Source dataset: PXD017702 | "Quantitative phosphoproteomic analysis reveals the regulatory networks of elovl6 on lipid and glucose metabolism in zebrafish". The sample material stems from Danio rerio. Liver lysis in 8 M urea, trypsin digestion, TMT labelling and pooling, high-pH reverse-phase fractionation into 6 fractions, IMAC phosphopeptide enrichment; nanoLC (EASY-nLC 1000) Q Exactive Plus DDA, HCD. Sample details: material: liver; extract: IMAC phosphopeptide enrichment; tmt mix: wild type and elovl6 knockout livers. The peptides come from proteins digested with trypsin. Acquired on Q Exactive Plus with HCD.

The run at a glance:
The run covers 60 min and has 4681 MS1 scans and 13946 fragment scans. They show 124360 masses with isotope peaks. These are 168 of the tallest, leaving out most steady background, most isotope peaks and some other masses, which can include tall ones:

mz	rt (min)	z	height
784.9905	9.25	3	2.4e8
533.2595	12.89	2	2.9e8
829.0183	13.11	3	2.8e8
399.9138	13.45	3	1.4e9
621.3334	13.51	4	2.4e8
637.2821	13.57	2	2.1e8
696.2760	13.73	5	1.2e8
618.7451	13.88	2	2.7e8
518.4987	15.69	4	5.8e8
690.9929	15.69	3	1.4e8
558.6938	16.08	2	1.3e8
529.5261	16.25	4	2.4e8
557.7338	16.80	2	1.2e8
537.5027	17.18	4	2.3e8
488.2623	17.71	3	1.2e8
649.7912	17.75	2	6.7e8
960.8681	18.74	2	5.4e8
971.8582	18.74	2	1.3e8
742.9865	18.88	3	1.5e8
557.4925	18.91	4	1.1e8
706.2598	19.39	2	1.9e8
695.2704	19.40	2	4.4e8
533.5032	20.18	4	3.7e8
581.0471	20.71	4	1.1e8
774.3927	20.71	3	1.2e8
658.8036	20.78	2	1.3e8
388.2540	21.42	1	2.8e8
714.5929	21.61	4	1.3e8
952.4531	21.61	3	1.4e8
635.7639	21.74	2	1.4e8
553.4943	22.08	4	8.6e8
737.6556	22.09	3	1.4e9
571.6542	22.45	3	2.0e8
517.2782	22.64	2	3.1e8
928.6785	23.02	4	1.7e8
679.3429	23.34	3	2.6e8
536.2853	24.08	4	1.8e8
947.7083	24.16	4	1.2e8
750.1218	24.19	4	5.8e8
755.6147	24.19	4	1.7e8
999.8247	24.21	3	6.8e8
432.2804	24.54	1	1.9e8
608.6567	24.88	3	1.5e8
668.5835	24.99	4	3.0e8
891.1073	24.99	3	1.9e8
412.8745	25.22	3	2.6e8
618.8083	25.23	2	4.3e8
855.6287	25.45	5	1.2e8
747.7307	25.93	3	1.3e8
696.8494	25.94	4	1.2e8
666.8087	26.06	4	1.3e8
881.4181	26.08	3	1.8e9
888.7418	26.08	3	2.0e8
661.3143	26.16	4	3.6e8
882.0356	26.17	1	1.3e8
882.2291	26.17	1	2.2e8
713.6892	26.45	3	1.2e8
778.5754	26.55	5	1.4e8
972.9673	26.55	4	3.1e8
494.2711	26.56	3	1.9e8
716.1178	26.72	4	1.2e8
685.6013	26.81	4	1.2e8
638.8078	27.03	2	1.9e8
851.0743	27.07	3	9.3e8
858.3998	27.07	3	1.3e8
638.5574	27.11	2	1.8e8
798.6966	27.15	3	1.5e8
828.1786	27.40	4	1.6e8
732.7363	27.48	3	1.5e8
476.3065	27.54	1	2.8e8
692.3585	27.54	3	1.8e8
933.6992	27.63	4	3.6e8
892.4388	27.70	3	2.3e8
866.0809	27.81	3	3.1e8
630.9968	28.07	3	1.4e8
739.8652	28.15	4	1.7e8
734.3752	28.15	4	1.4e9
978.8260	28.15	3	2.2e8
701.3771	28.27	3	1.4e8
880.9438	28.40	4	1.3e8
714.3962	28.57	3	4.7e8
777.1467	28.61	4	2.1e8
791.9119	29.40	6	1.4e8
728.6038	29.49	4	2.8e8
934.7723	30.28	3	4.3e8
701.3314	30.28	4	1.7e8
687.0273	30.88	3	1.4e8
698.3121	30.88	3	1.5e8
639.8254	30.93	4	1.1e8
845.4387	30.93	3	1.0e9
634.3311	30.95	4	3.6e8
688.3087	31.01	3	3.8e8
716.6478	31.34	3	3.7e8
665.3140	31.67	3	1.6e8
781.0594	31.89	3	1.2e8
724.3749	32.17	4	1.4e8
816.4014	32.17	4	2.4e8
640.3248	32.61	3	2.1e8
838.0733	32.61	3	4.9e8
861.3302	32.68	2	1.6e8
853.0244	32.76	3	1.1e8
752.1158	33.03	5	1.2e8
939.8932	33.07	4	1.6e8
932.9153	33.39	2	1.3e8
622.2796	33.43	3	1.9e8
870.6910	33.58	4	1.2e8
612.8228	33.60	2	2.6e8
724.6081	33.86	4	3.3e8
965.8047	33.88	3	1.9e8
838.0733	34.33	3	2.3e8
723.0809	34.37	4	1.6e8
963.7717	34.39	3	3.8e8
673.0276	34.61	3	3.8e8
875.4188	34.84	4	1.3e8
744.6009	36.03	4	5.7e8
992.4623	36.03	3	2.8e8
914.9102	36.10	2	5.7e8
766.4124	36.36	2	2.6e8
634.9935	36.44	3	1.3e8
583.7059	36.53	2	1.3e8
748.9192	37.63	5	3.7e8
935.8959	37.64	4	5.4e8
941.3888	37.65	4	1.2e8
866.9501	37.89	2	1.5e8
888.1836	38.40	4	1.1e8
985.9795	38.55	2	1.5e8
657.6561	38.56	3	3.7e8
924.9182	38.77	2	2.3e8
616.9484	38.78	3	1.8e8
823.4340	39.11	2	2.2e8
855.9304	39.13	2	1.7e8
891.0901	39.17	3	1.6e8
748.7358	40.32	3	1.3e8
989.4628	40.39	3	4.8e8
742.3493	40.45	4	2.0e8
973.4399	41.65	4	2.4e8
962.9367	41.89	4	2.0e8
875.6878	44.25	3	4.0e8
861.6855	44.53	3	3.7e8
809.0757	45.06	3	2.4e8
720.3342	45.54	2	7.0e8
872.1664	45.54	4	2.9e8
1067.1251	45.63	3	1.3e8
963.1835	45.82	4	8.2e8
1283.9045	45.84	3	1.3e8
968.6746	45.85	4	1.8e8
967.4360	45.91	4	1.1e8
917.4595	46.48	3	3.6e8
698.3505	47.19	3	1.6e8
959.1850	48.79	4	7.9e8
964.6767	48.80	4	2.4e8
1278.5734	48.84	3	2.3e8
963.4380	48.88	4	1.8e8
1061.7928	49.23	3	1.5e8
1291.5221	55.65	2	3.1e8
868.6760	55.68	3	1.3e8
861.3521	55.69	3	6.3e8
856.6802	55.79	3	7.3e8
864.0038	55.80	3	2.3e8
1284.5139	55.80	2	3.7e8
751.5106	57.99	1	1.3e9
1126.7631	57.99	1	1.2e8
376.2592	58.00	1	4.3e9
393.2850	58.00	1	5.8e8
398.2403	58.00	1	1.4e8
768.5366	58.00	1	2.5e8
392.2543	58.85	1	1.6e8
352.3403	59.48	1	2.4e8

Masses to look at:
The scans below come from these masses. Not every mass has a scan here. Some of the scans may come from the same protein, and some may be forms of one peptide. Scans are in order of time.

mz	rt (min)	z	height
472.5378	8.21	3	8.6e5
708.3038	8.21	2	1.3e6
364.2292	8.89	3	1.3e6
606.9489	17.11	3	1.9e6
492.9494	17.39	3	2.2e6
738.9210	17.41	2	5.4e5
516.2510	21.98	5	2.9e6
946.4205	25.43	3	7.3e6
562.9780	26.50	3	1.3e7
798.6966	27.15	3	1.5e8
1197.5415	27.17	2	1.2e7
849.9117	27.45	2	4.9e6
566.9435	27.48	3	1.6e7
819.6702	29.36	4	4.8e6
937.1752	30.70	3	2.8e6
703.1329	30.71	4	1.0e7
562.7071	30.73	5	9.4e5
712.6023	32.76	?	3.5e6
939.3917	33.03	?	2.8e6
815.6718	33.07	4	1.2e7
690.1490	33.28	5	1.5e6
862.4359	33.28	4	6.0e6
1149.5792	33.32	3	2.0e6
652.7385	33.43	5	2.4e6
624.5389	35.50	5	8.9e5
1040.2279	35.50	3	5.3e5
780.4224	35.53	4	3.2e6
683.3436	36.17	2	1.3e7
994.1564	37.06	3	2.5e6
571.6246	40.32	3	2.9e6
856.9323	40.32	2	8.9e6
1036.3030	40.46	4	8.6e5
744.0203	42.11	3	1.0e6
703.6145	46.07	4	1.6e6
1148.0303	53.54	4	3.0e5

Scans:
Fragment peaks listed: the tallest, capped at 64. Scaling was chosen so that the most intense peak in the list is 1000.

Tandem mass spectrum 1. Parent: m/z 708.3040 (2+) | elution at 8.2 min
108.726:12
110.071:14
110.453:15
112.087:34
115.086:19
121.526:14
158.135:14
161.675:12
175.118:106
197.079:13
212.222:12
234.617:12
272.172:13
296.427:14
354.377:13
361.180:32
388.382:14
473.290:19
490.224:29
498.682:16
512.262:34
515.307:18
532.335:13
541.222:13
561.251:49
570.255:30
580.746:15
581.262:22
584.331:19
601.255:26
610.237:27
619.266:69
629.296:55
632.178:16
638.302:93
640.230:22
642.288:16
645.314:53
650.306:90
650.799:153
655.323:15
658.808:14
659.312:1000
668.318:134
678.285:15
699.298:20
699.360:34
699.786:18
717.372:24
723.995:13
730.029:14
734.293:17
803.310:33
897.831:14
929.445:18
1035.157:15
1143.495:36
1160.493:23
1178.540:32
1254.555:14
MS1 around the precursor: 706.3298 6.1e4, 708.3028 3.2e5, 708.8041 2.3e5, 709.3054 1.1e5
Fragment assignments:
112.087 → imm(R-NH3)
175.118 → y1
361.180 → y3
490.224 → y4
515.307 → b2
584.331 → b3-H3PO4
601.255 → y5-H2O
619.266 → y5
659.312 → precursor-H3PO4^2
699.298 → precursor-H2O^2
699.360 → b4-H3PO4
699.786 → precursor-NH3^2
734.293 → y6
803.310 → y7-H3PO4
Putative peptide: [+229.1629]-ERS[+79.9663]DEEGER [90%]
Protein: RNA polymerase-associated protein LEO1 (leo1, Q6NYV9)

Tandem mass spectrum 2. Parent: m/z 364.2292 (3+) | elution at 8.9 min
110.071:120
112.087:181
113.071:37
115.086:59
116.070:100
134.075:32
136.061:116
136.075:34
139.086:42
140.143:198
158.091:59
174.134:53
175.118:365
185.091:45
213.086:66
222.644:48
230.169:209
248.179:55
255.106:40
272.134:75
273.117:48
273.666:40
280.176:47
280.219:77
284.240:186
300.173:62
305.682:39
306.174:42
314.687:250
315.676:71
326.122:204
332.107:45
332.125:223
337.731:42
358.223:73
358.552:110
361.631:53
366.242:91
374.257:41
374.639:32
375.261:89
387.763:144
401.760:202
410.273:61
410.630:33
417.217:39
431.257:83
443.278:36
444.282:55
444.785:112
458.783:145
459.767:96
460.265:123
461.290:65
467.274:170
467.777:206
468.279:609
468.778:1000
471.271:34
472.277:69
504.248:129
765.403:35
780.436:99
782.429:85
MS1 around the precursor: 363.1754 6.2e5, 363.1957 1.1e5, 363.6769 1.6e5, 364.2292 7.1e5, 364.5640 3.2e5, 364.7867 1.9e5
Fragment assignments:
112.087 → imm(R-NH3)
158.091 → y1-NH3
175.118 → y1
230.169 → whole tag
272.134 → y3-NH3
337.731 → b2^2
358.223 → precursor-H2O^3
358.552 → precursor-NH3^3
401.760 → b4^2
417.217 → y5
458.783 → b6^2
504.248 → y6
Putative peptide: [+229.1629]-K[+229.1629]SAGGGR [55%]
Protein: ADP-ribosylation factor GTPase-activating protein 3 (arfgap3, Q6TNW0), if the peptide is right

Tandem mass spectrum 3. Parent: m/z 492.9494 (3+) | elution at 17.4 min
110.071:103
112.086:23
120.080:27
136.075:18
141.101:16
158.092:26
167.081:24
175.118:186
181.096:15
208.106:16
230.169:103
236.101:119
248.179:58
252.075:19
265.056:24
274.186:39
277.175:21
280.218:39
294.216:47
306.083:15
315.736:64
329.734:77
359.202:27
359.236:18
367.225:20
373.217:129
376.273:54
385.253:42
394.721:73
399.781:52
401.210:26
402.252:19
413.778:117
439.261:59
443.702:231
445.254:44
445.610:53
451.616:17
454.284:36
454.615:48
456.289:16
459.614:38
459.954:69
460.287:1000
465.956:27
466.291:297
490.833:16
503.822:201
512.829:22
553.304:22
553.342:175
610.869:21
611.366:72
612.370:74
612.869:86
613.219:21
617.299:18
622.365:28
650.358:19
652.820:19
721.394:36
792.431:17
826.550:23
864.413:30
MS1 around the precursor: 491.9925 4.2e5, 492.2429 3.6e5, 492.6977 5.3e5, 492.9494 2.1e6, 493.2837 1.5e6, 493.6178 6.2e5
Fragment assignments:
112.086 → imm(R-NH3)
158.092 → y1-NH3
175.118 → y1
230.169 → whole tag
294.216 → b1^2
329.734 → b2^2
373.217 → y3
413.778 → b4^2
460.287 → precursor-H3PO4^3
503.822 → b6-H3PO4^2
553.304 → y5-H3PO4
721.394 → y7-H3PO4
792.431 → y8-H3PO4
826.550 → b4
Putative peptide: [+229.1629]-K[+229.1629]APAPT[+79.9663]PTR [99%]
Protein: Metadherin a (mtdha, A0A2R8QJH1)

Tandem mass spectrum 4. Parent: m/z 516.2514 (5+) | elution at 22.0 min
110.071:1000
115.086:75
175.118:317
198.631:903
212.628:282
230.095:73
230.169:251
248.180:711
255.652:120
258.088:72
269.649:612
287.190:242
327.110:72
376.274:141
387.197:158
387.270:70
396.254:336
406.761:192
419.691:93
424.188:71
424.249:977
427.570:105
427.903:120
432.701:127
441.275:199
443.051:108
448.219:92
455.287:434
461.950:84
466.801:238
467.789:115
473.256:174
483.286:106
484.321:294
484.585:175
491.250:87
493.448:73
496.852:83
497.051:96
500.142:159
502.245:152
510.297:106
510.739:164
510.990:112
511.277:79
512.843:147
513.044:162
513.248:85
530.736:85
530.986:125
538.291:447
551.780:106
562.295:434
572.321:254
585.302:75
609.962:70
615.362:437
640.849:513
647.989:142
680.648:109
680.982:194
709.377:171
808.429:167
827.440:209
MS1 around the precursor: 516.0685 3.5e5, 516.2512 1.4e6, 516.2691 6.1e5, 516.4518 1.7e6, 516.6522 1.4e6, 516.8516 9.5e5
Fragment assignments: none
Putative peptide: not identified

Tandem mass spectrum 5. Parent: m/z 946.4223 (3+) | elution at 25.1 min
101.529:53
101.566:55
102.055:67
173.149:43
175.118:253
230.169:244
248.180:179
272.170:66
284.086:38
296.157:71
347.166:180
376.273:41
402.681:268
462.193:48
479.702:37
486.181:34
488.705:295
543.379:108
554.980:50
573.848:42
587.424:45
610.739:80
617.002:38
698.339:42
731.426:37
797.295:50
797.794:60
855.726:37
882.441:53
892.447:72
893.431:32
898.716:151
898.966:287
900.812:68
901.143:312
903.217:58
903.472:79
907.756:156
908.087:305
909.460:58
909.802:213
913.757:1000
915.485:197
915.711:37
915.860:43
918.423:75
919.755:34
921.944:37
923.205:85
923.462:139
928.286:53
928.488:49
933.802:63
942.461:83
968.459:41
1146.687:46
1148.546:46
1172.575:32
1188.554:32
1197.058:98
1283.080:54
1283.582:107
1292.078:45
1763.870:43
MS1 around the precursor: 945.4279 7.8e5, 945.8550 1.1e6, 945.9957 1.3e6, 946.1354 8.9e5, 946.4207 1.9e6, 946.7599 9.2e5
Fragment assignments:
102.055 → imm(E)
175.118 → y1
230.169 → whole tag
347.166 → y3
402.681 → y7^2
462.193 → y4
479.702 → y9-H2O^2
488.705 → y9^2
573.848 → b6-H3PO4^2
587.424 → b1
610.739 → y11^2
797.295 → y14^2
797.794 → y14^2 iso1
882.441 → b11-H3PO4^2
913.757 → precursor-H3PO4^3
968.459 → b13-H3PO4^2
1146.687 → b6-H3PO4
1197.058 → b17-H3PO4^2
1283.080 → b19-H3PO4^2
1283.582 → b19-H3PO4^2 iso1
1763.870 → b11-H3PO4
Putative peptide: [+229.1629]-K[+229.1629]YVIS[+79.9663]DEEDEDGDGERDGDR [90%]
Protein: RNA polymerase-associated protein LEO1 (leo1, Q6NYV9)

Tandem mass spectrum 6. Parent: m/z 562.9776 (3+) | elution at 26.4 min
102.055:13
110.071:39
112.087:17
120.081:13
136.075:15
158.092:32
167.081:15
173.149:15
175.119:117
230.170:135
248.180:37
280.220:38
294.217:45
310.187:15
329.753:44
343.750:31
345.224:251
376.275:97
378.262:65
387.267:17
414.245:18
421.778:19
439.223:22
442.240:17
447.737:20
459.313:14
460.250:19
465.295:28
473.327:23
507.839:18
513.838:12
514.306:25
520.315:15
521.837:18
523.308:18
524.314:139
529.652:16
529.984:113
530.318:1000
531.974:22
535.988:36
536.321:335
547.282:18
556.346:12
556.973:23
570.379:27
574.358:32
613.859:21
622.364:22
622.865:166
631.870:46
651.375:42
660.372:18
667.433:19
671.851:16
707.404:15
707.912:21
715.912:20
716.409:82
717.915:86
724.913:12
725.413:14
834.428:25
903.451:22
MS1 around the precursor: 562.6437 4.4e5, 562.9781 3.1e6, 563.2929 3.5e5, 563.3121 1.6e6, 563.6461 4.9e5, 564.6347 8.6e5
Fragment assignments: none
Putative peptide: unassigned

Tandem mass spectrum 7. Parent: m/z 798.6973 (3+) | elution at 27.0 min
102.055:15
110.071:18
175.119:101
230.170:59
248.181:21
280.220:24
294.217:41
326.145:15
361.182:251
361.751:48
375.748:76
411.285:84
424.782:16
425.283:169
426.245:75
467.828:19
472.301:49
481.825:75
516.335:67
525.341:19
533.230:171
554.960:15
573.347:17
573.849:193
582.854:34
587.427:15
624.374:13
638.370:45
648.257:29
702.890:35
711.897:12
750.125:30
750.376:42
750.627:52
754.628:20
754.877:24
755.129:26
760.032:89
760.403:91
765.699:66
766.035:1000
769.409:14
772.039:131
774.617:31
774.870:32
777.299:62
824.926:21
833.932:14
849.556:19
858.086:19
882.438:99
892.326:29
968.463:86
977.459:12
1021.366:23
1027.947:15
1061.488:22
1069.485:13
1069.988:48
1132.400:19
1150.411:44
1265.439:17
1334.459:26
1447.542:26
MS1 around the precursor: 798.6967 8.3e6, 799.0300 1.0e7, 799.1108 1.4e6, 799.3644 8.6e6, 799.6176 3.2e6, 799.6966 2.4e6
Fragment assignments:
102.055 → imm(E)
175.119 → y1
230.170 → whole tag
294.217 → b1^2
361.182 → y3
375.748 → b2^2
425.283 → b3^2
481.825 → b4^2
516.335 → b5-H3PO4^2
533.230 → y5
573.849 → b6-H3PO4^2
587.427 → b1
638.370 → b7-H3PO4^2
648.257 → y6
702.890 → b8-H3PO4^2
760.403 → b9-H3PO4^2
766.035 → precursor-H3PO4^3
777.299 → y7
824.926 → b10-H3PO4^2
849.556 → b3
882.438 → b11-H3PO4^2
892.326 → y8
968.463 → b13-H3PO4^2
1021.366 → y9
1061.488 → b15-H3PO4^2
1132.400 → y10-H2O
1150.411 → y10
1265.439 → y11
1334.459 → y12-H3PO4
1447.542 → y13-H3PO4
Putative peptide: [+229.1629]-K[+229.1629]YVIS[+79.9663]DEEDEDGDGER [99%]
Protein: RNA polymerase-associated protein LEO1 (leo1, Q6NYV9)

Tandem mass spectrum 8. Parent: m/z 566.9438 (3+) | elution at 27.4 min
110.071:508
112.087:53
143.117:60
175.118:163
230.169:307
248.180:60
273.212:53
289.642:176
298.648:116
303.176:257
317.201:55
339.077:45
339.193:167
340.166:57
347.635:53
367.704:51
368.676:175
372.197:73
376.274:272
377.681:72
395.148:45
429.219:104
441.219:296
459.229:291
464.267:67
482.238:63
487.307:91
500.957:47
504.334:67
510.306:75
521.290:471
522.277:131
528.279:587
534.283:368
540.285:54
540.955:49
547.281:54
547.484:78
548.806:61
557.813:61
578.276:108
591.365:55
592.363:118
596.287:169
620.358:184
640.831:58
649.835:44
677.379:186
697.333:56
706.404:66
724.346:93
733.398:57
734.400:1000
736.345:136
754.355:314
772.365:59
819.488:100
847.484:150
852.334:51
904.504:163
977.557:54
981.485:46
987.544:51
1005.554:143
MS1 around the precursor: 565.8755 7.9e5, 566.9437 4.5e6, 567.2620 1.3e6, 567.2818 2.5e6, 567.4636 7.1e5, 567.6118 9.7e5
Fragment assignments:
110.071 → imm(H)
112.087 → imm(R-NH3)
175.118 → y1
230.169 → whole tag
298.648 → y5-H3PO4^2
303.176 → y2
317.201 → b1
347.635 → y5^2
372.197 → y3-H3PO4
377.681 → y7-H3PO4^2
459.229 → y4-H3PO4
464.267 → b2
521.290 → b3
534.283 → precursor-H3PO4^3
592.363 → a4
596.287 → y5-H3PO4
620.358 → b4
649.835 → b12-H3PO4^2
677.379 → b5
697.333 → y6-H3PO4
706.404 → a6
734.400 → b6
754.355 → y7-H3PO4
819.488 → a7
847.484 → b7
852.334 → y7
904.504 → b8
977.557 → a9
981.485 → y10-H3PO4
987.544 → b9-H2O
1005.554 → b9
Putative peptide: [+229.1629]-SFGVGGIGTHSS[+79.9663]QR [95%]
Protein: Coiled-coil domain-containing protein 28A isoform X1 (ccdc28a, A0A8M2B561)

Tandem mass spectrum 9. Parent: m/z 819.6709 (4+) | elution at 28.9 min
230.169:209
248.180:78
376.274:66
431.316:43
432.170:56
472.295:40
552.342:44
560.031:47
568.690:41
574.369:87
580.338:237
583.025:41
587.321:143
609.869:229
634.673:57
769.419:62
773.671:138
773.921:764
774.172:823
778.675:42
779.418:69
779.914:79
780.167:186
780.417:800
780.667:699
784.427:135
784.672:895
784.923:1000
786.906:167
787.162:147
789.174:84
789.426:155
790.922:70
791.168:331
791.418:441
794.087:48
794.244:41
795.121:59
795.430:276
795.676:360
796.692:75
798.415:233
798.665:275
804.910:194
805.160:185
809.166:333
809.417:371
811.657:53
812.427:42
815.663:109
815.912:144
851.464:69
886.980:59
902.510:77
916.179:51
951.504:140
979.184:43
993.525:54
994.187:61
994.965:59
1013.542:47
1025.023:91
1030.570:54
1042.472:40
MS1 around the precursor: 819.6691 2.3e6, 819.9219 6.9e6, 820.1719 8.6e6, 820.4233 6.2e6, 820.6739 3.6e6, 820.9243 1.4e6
Fragment assignments:
230.169 → whole tag
432.170 → y5-H3PO4
552.342 → a4
580.338 → b4
609.869 → b8^2
634.673 → b14^3
789.426 → y6-H3PO4
851.464 → b12^2
886.980 → b13^2
902.510 → y7-H3PO4
916.179 → b19^3
951.504 → b14^2
1025.023 → b15^2
1030.570 → y8-H3PO4
Putative peptide: [+229.1629]-HGGVPPSK[+229.1629]PQEEAEM[+15.9949]VQLK[+229.1629]GS[+79.9663]SEA [45%] / [+229.1629]-HGGVPPSK[+229.1629]PQEEAEM[+15.9949]VQLK[+229.1629]GSS[+79.9663]EA [45%]
Positional isomers that this scan does not fully resolve.
Protein: Glucose transporter 2 (slc2a2, Q102R8)

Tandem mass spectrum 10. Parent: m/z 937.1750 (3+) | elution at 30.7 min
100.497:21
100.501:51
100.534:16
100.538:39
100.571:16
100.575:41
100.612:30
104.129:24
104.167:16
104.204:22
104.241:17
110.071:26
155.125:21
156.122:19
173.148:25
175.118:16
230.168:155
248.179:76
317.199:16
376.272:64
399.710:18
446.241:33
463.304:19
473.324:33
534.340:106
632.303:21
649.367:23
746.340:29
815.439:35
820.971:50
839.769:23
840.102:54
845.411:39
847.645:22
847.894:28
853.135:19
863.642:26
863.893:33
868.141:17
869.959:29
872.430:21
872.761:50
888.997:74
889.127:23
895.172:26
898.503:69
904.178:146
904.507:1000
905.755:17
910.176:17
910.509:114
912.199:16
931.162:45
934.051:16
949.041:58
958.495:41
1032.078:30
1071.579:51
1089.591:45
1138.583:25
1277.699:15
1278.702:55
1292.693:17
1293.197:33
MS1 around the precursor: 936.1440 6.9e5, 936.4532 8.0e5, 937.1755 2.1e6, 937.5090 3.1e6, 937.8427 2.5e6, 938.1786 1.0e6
Fragment assignments:
230.168 → whole tag
317.199 → b1
376.272 → y1
446.241 → b2
463.304 → y2
534.340 → y3
632.303 → b4
649.367 → y4
746.340 → b5
815.439 → y6-H3PO4
820.971 → y12-H3PO4^2
845.411 → b6
869.959 → y12^2
904.507 → precursor-H3PO4^3
931.162 → precursor-H2O^3
934.051 → y14-H3PO4^2
949.041 → b14^2
958.495 → b7
1032.078 → b16-H3PO4^2
1071.579 → b8
1089.591 → y16^2
1138.583 → b17^2
Putative peptide: [+229.1629]-SEGENVILPGTGK[+229.1629]RPS[+79.9663]DASK[+229.1629] [98%]
Protein: Coatomer subunit delta (arcn1a, Q7ZW27)

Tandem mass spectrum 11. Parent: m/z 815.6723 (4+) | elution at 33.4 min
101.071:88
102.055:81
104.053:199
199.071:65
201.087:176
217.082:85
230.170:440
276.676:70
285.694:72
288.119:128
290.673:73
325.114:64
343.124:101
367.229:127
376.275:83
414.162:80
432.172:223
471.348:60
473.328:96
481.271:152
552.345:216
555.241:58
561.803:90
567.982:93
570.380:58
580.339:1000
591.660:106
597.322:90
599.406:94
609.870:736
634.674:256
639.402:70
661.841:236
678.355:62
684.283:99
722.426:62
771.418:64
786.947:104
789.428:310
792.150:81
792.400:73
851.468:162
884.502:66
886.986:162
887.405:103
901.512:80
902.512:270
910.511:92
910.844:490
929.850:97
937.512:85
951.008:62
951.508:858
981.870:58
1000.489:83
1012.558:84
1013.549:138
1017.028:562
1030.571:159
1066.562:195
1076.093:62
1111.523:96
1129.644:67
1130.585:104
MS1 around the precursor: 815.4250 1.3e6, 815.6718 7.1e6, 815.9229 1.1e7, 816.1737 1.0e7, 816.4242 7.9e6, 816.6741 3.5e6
Fragment assignments:
101.071 → imm(Q)
102.055 → imm(E)
104.053 → imm(M)
201.087 → y2-H2O
230.170 → whole tag
288.119 → y3-H3PO4
290.673 → b4^2
367.229 → b1
432.172 → y5-H3PO4
471.348 → int. LK[+229.1629]
481.271 → b3
552.345 → a4
555.241 → int. PQEEA
567.982 → b12^3
580.339 → b4
591.660 → b13^3
599.406 → int. QLK[+229.1629]
609.870 → b8^2
634.674 → b14^3
639.402 → int. PPSK[+229.1629]
678.355 → b15^3
684.283 → int. PQEEAE
722.426 → b10^2
786.947 → b11^2
789.428 → y6-H3PO4
851.468 → b12^2
886.986 → b13^2
887.405 → y6
902.512 → y7-H3PO4
910.844 → b19^3
929.850 → b20^3
951.508 → b14^2
1000.489 → y7
1017.028 → b15^2
1030.571 → y8-H3PO4
1066.562 → b16^2
1111.523 → y8-NH3
1129.644 → y9-H3PO4
1130.585 → b17^2
Putative peptide: [+229.1629]-HGGVPPSK[+229.1629]PQEEAEMVQLK[+229.1629]GSS[+79.9663]EA [80%] / [+229.1629]-HGGVPPSK[+229.1629]PQEEAEMVQLK[+229.1629]GS[+79.9663]SEA [20%]
Positional isomers that this scan does not fully resolve.
Protein: Glucose transporter 2 (slc2a2, Q102R8)

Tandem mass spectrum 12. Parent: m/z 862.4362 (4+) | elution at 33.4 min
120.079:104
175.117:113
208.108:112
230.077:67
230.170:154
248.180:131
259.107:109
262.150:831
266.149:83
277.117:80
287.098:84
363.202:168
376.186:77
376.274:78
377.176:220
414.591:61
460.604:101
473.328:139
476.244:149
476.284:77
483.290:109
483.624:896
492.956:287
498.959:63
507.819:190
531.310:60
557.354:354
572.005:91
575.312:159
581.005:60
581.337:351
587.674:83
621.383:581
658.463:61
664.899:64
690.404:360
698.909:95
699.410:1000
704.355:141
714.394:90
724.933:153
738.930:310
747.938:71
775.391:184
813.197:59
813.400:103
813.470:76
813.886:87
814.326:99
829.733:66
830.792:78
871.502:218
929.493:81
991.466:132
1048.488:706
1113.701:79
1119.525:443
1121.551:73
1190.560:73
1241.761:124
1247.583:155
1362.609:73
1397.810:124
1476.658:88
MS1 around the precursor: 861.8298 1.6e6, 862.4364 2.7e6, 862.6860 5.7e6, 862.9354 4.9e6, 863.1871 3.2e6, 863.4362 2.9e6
Fragment assignments:
175.117 → y1
230.077 → int. ND
230.170 → whole tag
262.150 → y2
266.149 → int. PPA
287.098 → int. NDG
363.202 → int. PPPA
377.176 → y3
476.244 → y4
476.284 → int. PPPAL
507.819 → b6^2
557.354 → b7^2
575.312 → y5
621.383 → b8^2
658.463 → b2
664.899 → b9^2
699.410 → b10-H3PO4^2
704.355 → y6
747.938 → b11-H3PO4^2
775.391 → y7
929.493 → b14^2
991.466 → y9
1048.488 → y10
1113.701 → b7
1119.525 → y11
1190.560 → y12
1241.761 → b8
1247.583 → y13
1362.609 → y14
1397.810 → b10-H3PO4
1476.658 → y15
Putative peptide: [+229.1629]-K[+229.1629]APSTAVQSS[+79.9663]PPPALNDGAAGESAEVVDSR [95%] / [+229.1629]-K[+229.1629]APSTAVQS[+79.9663]SPPPALNDGAAGESAEVVDSR [5%]
Positional isomers that this scan does not fully resolve.
Protein: Structural maintenance of chromosomes protein (smc4, E7FGC2)

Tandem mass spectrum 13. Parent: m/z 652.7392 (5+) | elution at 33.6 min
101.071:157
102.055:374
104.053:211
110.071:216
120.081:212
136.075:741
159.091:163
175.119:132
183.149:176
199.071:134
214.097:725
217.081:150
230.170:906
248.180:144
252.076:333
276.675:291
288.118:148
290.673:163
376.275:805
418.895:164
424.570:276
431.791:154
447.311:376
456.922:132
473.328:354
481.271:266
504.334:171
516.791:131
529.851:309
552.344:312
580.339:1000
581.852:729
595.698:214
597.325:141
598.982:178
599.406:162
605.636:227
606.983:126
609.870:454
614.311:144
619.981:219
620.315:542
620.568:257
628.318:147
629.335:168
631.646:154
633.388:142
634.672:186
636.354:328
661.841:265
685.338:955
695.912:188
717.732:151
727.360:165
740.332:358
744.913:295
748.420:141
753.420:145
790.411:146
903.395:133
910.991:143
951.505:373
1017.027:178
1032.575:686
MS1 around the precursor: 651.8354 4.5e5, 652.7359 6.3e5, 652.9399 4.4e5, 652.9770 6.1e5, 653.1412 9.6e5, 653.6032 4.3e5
Fragment assignments:
101.071 → imm(Q)
102.055 → imm(E)
104.053 → imm(M)
110.071 → imm(H)
230.170 → whole tag
288.118 → y3-H3PO4
290.673 → b4^2
481.271 → b3
552.344 → a4
580.339 → b4
609.870 → b8^2
614.311 → y9^2
634.672 → b14^3
951.505 → b14^2
1017.027 → b15^2
Putative peptide: [+229.1629]-HGGVPPSK[+229.1629]PQEEAEMVQLK[+229.1629]GSS[+79.9663]EA [70%] / [+229.1629]-HGGVPPSK[+229.1629]PQEEAEMVQLK[+229.1629]GS[+79.9663]SEA [20%]
Positional isomers that this scan does not fully resolve.
Protein: Glucose transporter 2 (slc2a2, Q102R8)

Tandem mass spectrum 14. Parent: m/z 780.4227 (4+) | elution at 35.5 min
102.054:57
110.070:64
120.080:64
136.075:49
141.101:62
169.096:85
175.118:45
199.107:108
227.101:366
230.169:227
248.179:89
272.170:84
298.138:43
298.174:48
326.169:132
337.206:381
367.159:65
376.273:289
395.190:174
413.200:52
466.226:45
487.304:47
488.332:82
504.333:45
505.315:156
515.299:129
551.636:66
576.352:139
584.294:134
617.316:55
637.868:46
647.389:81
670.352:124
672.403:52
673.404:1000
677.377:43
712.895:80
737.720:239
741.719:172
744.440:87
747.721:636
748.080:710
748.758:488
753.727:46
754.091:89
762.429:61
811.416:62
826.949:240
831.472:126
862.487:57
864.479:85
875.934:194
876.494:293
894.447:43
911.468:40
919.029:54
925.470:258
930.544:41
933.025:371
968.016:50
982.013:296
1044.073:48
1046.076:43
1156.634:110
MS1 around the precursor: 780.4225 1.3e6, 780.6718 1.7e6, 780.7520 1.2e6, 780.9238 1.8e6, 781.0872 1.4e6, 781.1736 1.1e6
Fragment assignments:
102.054 → imm(E)
141.101 → int. AP-CO
169.096 → int. AP
199.107 → int. PE-CO
227.101 → int. PE
230.169 → whole tag
298.138 → int. PAE
326.169 → int. PEV
337.206 → y4^2
376.273 → y1
413.200 → int. PEVS
487.304 → y2-H2O
505.315 → y2
576.352 → y3
584.294 → b11^3
617.316 → b12^3
673.404 → y4
677.377 → b8-H3PO4^2
712.895 → b9-H3PO4^2
744.440 → y5
762.429 → b10-H3PO4^2
811.416 → b10^2
826.949 → b11-H3PO4^2
831.472 → y6
875.934 → b11^2
925.470 → b12^2
930.544 → y7
933.025 → b13-H3PO4^2
982.013 → b13^2
1046.076 → b15-H3PO4^2
1156.634 → y9
Putative peptide: [+229.1629]-K[+229.1629]RPEEEGS[+79.9663]AVEVIPEVSAPAEK[+229.1629] [99%]
Protein: Metadherin a (mtdha, A0A2R8QJH1)

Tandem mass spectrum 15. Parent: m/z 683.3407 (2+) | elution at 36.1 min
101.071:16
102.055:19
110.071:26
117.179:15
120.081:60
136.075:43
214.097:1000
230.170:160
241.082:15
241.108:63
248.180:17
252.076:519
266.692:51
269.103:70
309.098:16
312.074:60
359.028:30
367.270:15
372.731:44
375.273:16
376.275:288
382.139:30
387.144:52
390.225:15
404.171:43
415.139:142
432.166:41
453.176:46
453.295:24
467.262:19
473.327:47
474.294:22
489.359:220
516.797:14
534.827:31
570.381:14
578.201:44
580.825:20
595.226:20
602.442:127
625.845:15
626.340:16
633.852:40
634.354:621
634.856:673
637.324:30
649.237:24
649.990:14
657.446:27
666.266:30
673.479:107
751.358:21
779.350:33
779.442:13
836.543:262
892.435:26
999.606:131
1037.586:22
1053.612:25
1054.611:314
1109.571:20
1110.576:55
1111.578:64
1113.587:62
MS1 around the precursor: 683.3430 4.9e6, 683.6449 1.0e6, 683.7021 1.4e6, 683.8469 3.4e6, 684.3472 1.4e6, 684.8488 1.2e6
Fragment assignments: none
Putative peptide: unknown

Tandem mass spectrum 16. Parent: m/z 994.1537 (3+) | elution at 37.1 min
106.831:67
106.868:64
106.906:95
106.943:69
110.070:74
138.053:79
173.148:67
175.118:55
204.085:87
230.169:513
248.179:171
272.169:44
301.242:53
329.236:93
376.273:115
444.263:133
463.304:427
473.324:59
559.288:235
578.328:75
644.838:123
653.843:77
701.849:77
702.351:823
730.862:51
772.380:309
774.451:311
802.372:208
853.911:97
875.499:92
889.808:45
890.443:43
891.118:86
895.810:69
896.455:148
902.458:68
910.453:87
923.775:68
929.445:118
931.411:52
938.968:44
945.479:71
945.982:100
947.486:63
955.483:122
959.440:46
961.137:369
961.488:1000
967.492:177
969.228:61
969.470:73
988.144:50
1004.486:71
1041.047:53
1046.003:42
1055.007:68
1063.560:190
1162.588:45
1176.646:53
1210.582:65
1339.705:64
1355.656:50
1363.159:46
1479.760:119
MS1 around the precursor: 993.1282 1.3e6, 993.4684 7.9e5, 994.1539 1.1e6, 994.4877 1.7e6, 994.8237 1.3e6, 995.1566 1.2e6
Fragment assignments:
230.169 → whole tag
301.242 → a1
329.236 → b1
444.263 → b2
463.304 → y2
559.288 → b3
578.328 → y3
644.838 → b7^2
702.351 → b8^2
730.862 → b9^2
772.380 → b10-H3PO4^2
774.451 → y5
802.372 → b5
853.911 → b11-H3PO4^2
875.499 → y6
910.453 → b12-H3PO4^2
931.411 → b6
938.968 → b13-H3PO4^2
959.440 → b12^2
961.488 → precursor-H3PO4^3
988.144 → precursor-H2O^3
1004.486 → b14-H3PO4^2
1041.047 → y15-H3PO4^2
1055.007 → b15-H3PO4^2
1063.560 → y8
1162.588 → y17-H3PO4^2
1176.646 → y9
1210.582 → b18-H3PO4^2
1339.705 → y10
1479.760 → y12-H3PO4
Putative peptide: [+229.1629]-VDDQDEK[+229.1629]N[+0.9840]GT[+79.9663]YIGMTPVDK[+229.1629]S [90%]
Protein: Lysosome membrane protein 2 isoform X1 (scarb2b, A0A2R8Q7M1)

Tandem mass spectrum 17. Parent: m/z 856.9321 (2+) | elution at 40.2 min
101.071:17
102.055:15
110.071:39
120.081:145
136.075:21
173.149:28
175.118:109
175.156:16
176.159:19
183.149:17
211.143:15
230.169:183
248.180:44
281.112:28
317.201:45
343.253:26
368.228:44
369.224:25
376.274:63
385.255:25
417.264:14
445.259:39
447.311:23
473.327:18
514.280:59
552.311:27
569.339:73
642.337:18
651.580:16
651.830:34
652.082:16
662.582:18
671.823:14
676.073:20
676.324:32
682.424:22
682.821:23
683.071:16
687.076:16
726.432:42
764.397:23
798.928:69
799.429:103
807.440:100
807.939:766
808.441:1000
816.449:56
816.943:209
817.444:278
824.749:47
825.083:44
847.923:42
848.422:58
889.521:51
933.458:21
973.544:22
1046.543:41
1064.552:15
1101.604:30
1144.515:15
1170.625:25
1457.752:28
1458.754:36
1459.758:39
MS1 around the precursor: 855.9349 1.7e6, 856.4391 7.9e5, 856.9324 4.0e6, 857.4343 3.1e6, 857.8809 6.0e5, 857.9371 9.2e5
Fragment assignments:
101.071 → imm(Q)
120.081 → imm(F)
175.118 → y1
230.169 → whole tag
317.201 → b1
368.228 → y3-NH3
385.255 → y3
417.264 → a2
445.259 → b2
514.280 → b3-H3PO4
552.311 → y5-NH3
569.339 → y5
642.337 → b4-H3PO4
682.424 → y6
807.939 → precursor-H3PO4^2
808.441 → precursor-H3PO4^2 iso1
847.923 → precursor-H2O^2
848.422 → precursor-NH3^2
933.458 → b7-H3PO4
973.544 → y9
1046.543 → b8-H3PO4
1101.604 → y10
1144.515 → b8
1170.625 → y11-H3PO4
Putative peptide: [+229.1629]-SQS[+79.9663]QGSFLPSPIR [99%]
Protein: Transport and Golgi organization protein 1 homolog (mia3, F1R5N2)

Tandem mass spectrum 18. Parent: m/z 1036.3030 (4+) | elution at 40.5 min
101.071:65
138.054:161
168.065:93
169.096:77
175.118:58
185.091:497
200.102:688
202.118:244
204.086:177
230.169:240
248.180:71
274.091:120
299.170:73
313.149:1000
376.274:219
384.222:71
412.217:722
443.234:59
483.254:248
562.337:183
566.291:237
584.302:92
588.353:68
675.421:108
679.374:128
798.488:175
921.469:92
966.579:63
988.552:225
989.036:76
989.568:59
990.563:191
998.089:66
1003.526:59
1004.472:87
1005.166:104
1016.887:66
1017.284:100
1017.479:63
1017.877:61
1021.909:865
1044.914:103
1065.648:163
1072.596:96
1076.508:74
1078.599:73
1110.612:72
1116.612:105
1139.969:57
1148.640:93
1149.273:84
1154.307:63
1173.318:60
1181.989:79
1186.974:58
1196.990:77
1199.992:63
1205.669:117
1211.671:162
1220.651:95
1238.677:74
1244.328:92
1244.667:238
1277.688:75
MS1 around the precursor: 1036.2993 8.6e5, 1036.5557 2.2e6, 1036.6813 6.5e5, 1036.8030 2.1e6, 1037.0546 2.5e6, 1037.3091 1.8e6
Fragment assignments:
101.071 → imm(Q)
169.096 → int. PA
185.091 → b2
200.102 → int. AQ
230.169 → whole tag
299.170 → int. AQV
313.149 → b3
376.274 → y1
384.222 → a4
412.217 → b4
483.254 → b5
562.337 → y3
566.291 → b6-H2O
584.302 → b6
675.421 → y4
679.374 → b7-H2O
921.469 → y14^2
989.568 → y20^3
990.563 → y7
1021.909 → y21^3
1149.273 → y24^3
1186.974 → y25^3
1220.651 → y26^3
1244.328 → y27^3
1244.667 → y27^3 iso1
Putative peptide: [+42.0106]-AAQVATLNTS[+79.9663]PPAELK[+229.1629]K[+229.1629]PEREPQDESVIGEK[+229.1629] [80%] / [+42.0106]-AAQVATLNT[+79.9663]SPPAELK[+229.1629]K[+229.1629]PEREPQDESVIGEK[+229.1629] [5%]
Positional isomers that this scan does not fully resolve.
Protein: AT-rich interactive domain-containing protein 1A (arid1ab, A0A8M9PSC1)

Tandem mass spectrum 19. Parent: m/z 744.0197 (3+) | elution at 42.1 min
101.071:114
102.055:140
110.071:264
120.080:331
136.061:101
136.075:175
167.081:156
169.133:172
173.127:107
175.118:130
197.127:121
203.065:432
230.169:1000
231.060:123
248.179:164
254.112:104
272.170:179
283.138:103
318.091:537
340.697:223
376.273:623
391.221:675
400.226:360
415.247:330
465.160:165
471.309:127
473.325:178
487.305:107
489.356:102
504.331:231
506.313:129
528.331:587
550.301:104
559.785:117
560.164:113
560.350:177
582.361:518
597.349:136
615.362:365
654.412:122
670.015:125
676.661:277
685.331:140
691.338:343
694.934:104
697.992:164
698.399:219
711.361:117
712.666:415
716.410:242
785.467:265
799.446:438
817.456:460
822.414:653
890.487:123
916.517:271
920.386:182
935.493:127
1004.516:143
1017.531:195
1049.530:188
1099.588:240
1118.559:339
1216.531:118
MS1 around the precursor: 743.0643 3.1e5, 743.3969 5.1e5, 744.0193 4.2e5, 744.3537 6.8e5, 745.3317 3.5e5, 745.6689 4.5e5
Fragment assignments:
120.080 → imm(F)
203.065 → y2-H3PO4
230.169 → whole tag
318.091 → y3-H3PO4
415.247 → b3
465.160 → y4-H3PO4
528.331 → b4
597.349 → b5-H2O
615.362 → b5
698.399 → b6-H2O
711.361 → precursor-H3PO4^3
716.410 → b6
785.467 → b12-H3PO4^2
799.446 → b7-H2O
817.456 → b7
822.414 → y5-H3PO4
916.517 → b8
920.386 → y5
935.493 → y6-H3PO4
1099.588 → b10-H3PO4
1216.531 → y8-H3PO4
Putative peptide: [+229.1629]-GGAISTTVNS[+79.9663]IK[+229.1629]FDS[+79.9663]D [95%]
Protein: Nucleolar and coiled-body phosphoprotein 1 isoform X2 (nolc1, A0AB32T3A9)

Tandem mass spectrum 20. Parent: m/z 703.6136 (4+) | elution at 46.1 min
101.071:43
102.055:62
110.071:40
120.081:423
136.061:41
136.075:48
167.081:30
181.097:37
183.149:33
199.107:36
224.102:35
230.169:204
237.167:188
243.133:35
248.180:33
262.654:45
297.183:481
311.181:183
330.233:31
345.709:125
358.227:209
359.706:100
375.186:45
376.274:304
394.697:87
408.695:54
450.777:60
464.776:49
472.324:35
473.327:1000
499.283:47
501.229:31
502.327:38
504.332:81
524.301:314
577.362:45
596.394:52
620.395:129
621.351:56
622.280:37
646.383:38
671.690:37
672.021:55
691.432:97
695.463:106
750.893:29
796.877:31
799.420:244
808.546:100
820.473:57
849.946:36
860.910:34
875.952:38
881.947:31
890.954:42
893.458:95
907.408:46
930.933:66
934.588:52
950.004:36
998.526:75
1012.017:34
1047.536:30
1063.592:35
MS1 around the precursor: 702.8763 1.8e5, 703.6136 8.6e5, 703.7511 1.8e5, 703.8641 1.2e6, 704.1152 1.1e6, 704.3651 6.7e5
Fragment assignments:
101.071 → imm(Q)
102.055 → imm(E)
120.081 → imm(F)
230.169 → whole tag
237.167 → y2^2
330.233 → a1
358.227 → b1
376.274 → y1
473.327 → y2
620.395 → y3
691.432 → y4
1012.017 → b15-H3PO4^2
1047.536 → b16-H3PO4^2
Putative peptide: [+229.1629]-QFVEMT[+79.9663]RT[+79.9663]RVEGLLAAFPK[+229.1629] [40%]
Protein: Coatomer subunit delta (arcn1a, Q7ZW27), if the peptide is right

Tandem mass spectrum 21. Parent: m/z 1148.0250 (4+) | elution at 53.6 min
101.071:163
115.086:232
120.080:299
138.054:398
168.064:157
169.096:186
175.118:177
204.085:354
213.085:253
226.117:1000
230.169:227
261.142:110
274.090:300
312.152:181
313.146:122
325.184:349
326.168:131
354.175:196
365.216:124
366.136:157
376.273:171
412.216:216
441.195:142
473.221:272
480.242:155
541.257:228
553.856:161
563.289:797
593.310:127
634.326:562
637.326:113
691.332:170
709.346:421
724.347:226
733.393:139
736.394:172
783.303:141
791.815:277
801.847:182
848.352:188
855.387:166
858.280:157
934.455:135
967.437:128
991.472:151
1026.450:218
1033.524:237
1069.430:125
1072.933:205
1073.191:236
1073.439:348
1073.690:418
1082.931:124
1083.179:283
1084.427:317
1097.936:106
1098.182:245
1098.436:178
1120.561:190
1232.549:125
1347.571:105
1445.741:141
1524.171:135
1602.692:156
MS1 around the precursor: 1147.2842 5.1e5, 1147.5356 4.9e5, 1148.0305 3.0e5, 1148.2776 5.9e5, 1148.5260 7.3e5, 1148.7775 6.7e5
Fragment assignments: none
Putative peptide: unknown

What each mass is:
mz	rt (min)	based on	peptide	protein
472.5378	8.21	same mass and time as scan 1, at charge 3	[+229.1629]-ERS[+79.9663]DEEGER	leo1
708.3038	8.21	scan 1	[+229.1629]-ERS[+79.9663]DEEGER	leo1
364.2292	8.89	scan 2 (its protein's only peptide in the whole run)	[+229.1629]-K[+229.1629]SAGGGR (uncertain)	arfgap3, if the peptide is right (rests on one peptide)
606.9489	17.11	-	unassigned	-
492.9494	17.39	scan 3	[+229.1629]-K[+229.1629]APAPT[+79.9663]PTR	mtdha
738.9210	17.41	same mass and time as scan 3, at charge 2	[+229.1629]-K[+229.1629]APAPT[+79.9663]PTR	mtdha
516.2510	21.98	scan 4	unassigned	-
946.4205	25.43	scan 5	[+229.1629]-K[+229.1629]YVIS[+79.9663]DEEDEDGDGERDGDR	leo1
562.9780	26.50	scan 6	unassigned	-
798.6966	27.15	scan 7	[+229.1629]-K[+229.1629]YVIS[+79.9663]DEEDEDGDGER	leo1
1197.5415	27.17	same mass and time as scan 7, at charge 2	[+229.1629]-K[+229.1629]YVIS[+79.9663]DEEDEDGDGER	leo1
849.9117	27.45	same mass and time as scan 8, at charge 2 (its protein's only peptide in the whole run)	[+229.1629]-SFGVGGIGTHSS[+79.9663]QR	ccdc28a (rests on one peptide)
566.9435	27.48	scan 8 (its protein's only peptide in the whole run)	[+229.1629]-SFGVGGIGTHSS[+79.9663]QR	ccdc28a (rests on one peptide)
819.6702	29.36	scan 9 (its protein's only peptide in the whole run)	[+229.1629]-HGGVPPSK[+229.1629]PQEEAEM[+15.9949]VQLK[+229.1629]GS[+79.9663]SEA (site uncertain)	slc2a2 (rests on one peptide)
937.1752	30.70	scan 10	[+229.1629]-SEGENVILPGTGK[+229.1629]RPS[+79.9663]DASK[+229.1629]	arcn1a
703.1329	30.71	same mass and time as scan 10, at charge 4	[+229.1629]-SEGENVILPGTGK[+229.1629]RPS[+79.9663]DASK[+229.1629]	arcn1a
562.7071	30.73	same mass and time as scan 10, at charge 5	[+229.1629]-SEGENVILPGTGK[+229.1629]RPS[+79.9663]DASK[+229.1629]	arcn1a
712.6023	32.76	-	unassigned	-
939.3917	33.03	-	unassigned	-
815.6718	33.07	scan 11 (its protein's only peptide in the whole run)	[+229.1629]-HGGVPPSK[+229.1629]PQEEAEMVQLK[+229.1629]GSS[+79.9663]EA (site uncertain)	slc2a2 (rests on one peptide)
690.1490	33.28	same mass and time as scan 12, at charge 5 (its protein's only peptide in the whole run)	[+229.1629]-K[+229.1629]APSTAVQSS[+79.9663]PPPALNDGAAGESAEVVDSR (site uncertain)	smc4 (rests on one peptide)
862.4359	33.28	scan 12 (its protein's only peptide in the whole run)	[+229.1629]-K[+229.1629]APSTAVQSS[+79.9663]PPPALNDGAAGESAEVVDSR (site uncertain)	smc4 (rests on one peptide)
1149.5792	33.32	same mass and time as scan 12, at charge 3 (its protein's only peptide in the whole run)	[+229.1629]-K[+229.1629]APSTAVQSS[+79.9663]PPPALNDGAAGESAEVVDSR (site uncertain)	smc4 (rests on one peptide)
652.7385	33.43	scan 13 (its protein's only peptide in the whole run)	[+229.1629]-HGGVPPSK[+229.1629]PQEEAEMVQLK[+229.1629]GSS[+79.9663]EA (site uncertain)	slc2a2 (rests on one peptide)
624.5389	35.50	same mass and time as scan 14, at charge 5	[+229.1629]-K[+229.1629]RPEEEGS[+79.9663]AVEVIPEVSAPAEK[+229.1629]	mtdha
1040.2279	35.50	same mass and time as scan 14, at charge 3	[+229.1629]-K[+229.1629]RPEEEGS[+79.9663]AVEVIPEVSAPAEK[+229.1629]	mtdha
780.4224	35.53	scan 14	[+229.1629]-K[+229.1629]RPEEEGS[+79.9663]AVEVIPEVSAPAEK[+229.1629]	mtdha
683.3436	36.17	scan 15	unassigned	-
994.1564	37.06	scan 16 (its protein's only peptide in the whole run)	[+229.1629]-VDDQDEK[+229.1629]N[+0.9840]GT[+79.9663]YIGMTPVDK[+229.1629]S	scarb2b (rests on one peptide)
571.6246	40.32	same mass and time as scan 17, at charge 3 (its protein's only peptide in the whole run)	[+229.1629]-SQS[+79.9663]QGSFLPSPIR	mia3 (rests on one peptide)
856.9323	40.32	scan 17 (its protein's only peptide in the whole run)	[+229.1629]-SQS[+79.9663]QGSFLPSPIR	mia3 (rests on one peptide)
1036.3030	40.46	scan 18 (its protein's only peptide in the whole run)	[+42.0106]-AAQVATLNTS[+79.9663]PPAELK[+229.1629]K[+229.1629]PEREPQDESVIGEK[+229.1629] (site uncertain)	arid1ab (rests on one peptide)
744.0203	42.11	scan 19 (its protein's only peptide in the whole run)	[+229.1629]-GGAISTTVNS[+79.9663]IK[+229.1629]FDS[+79.9663]D	nolc1 (rests on one peptide)
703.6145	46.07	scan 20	[+229.1629]-QFVEMT[+79.9663]RT[+79.9663]RVEGLLAAFPK[+229.1629] (only a guess)	arcn1a, if the peptide is right
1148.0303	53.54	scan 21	unassigned	-

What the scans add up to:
- Scans 1, 5 and 7: 3 peptides of RNA polymerase-associated protein LEO1 (leo1, Q6NYV9). These scans cover residues 238-246 and 635-654 of its 696 residues.
- Scans 3 and 14: 2 peptides of Metadherin a (mtdha, A0A2R8QJH1). These scans cover residues 143-151 and 472-493 of its 543 residues.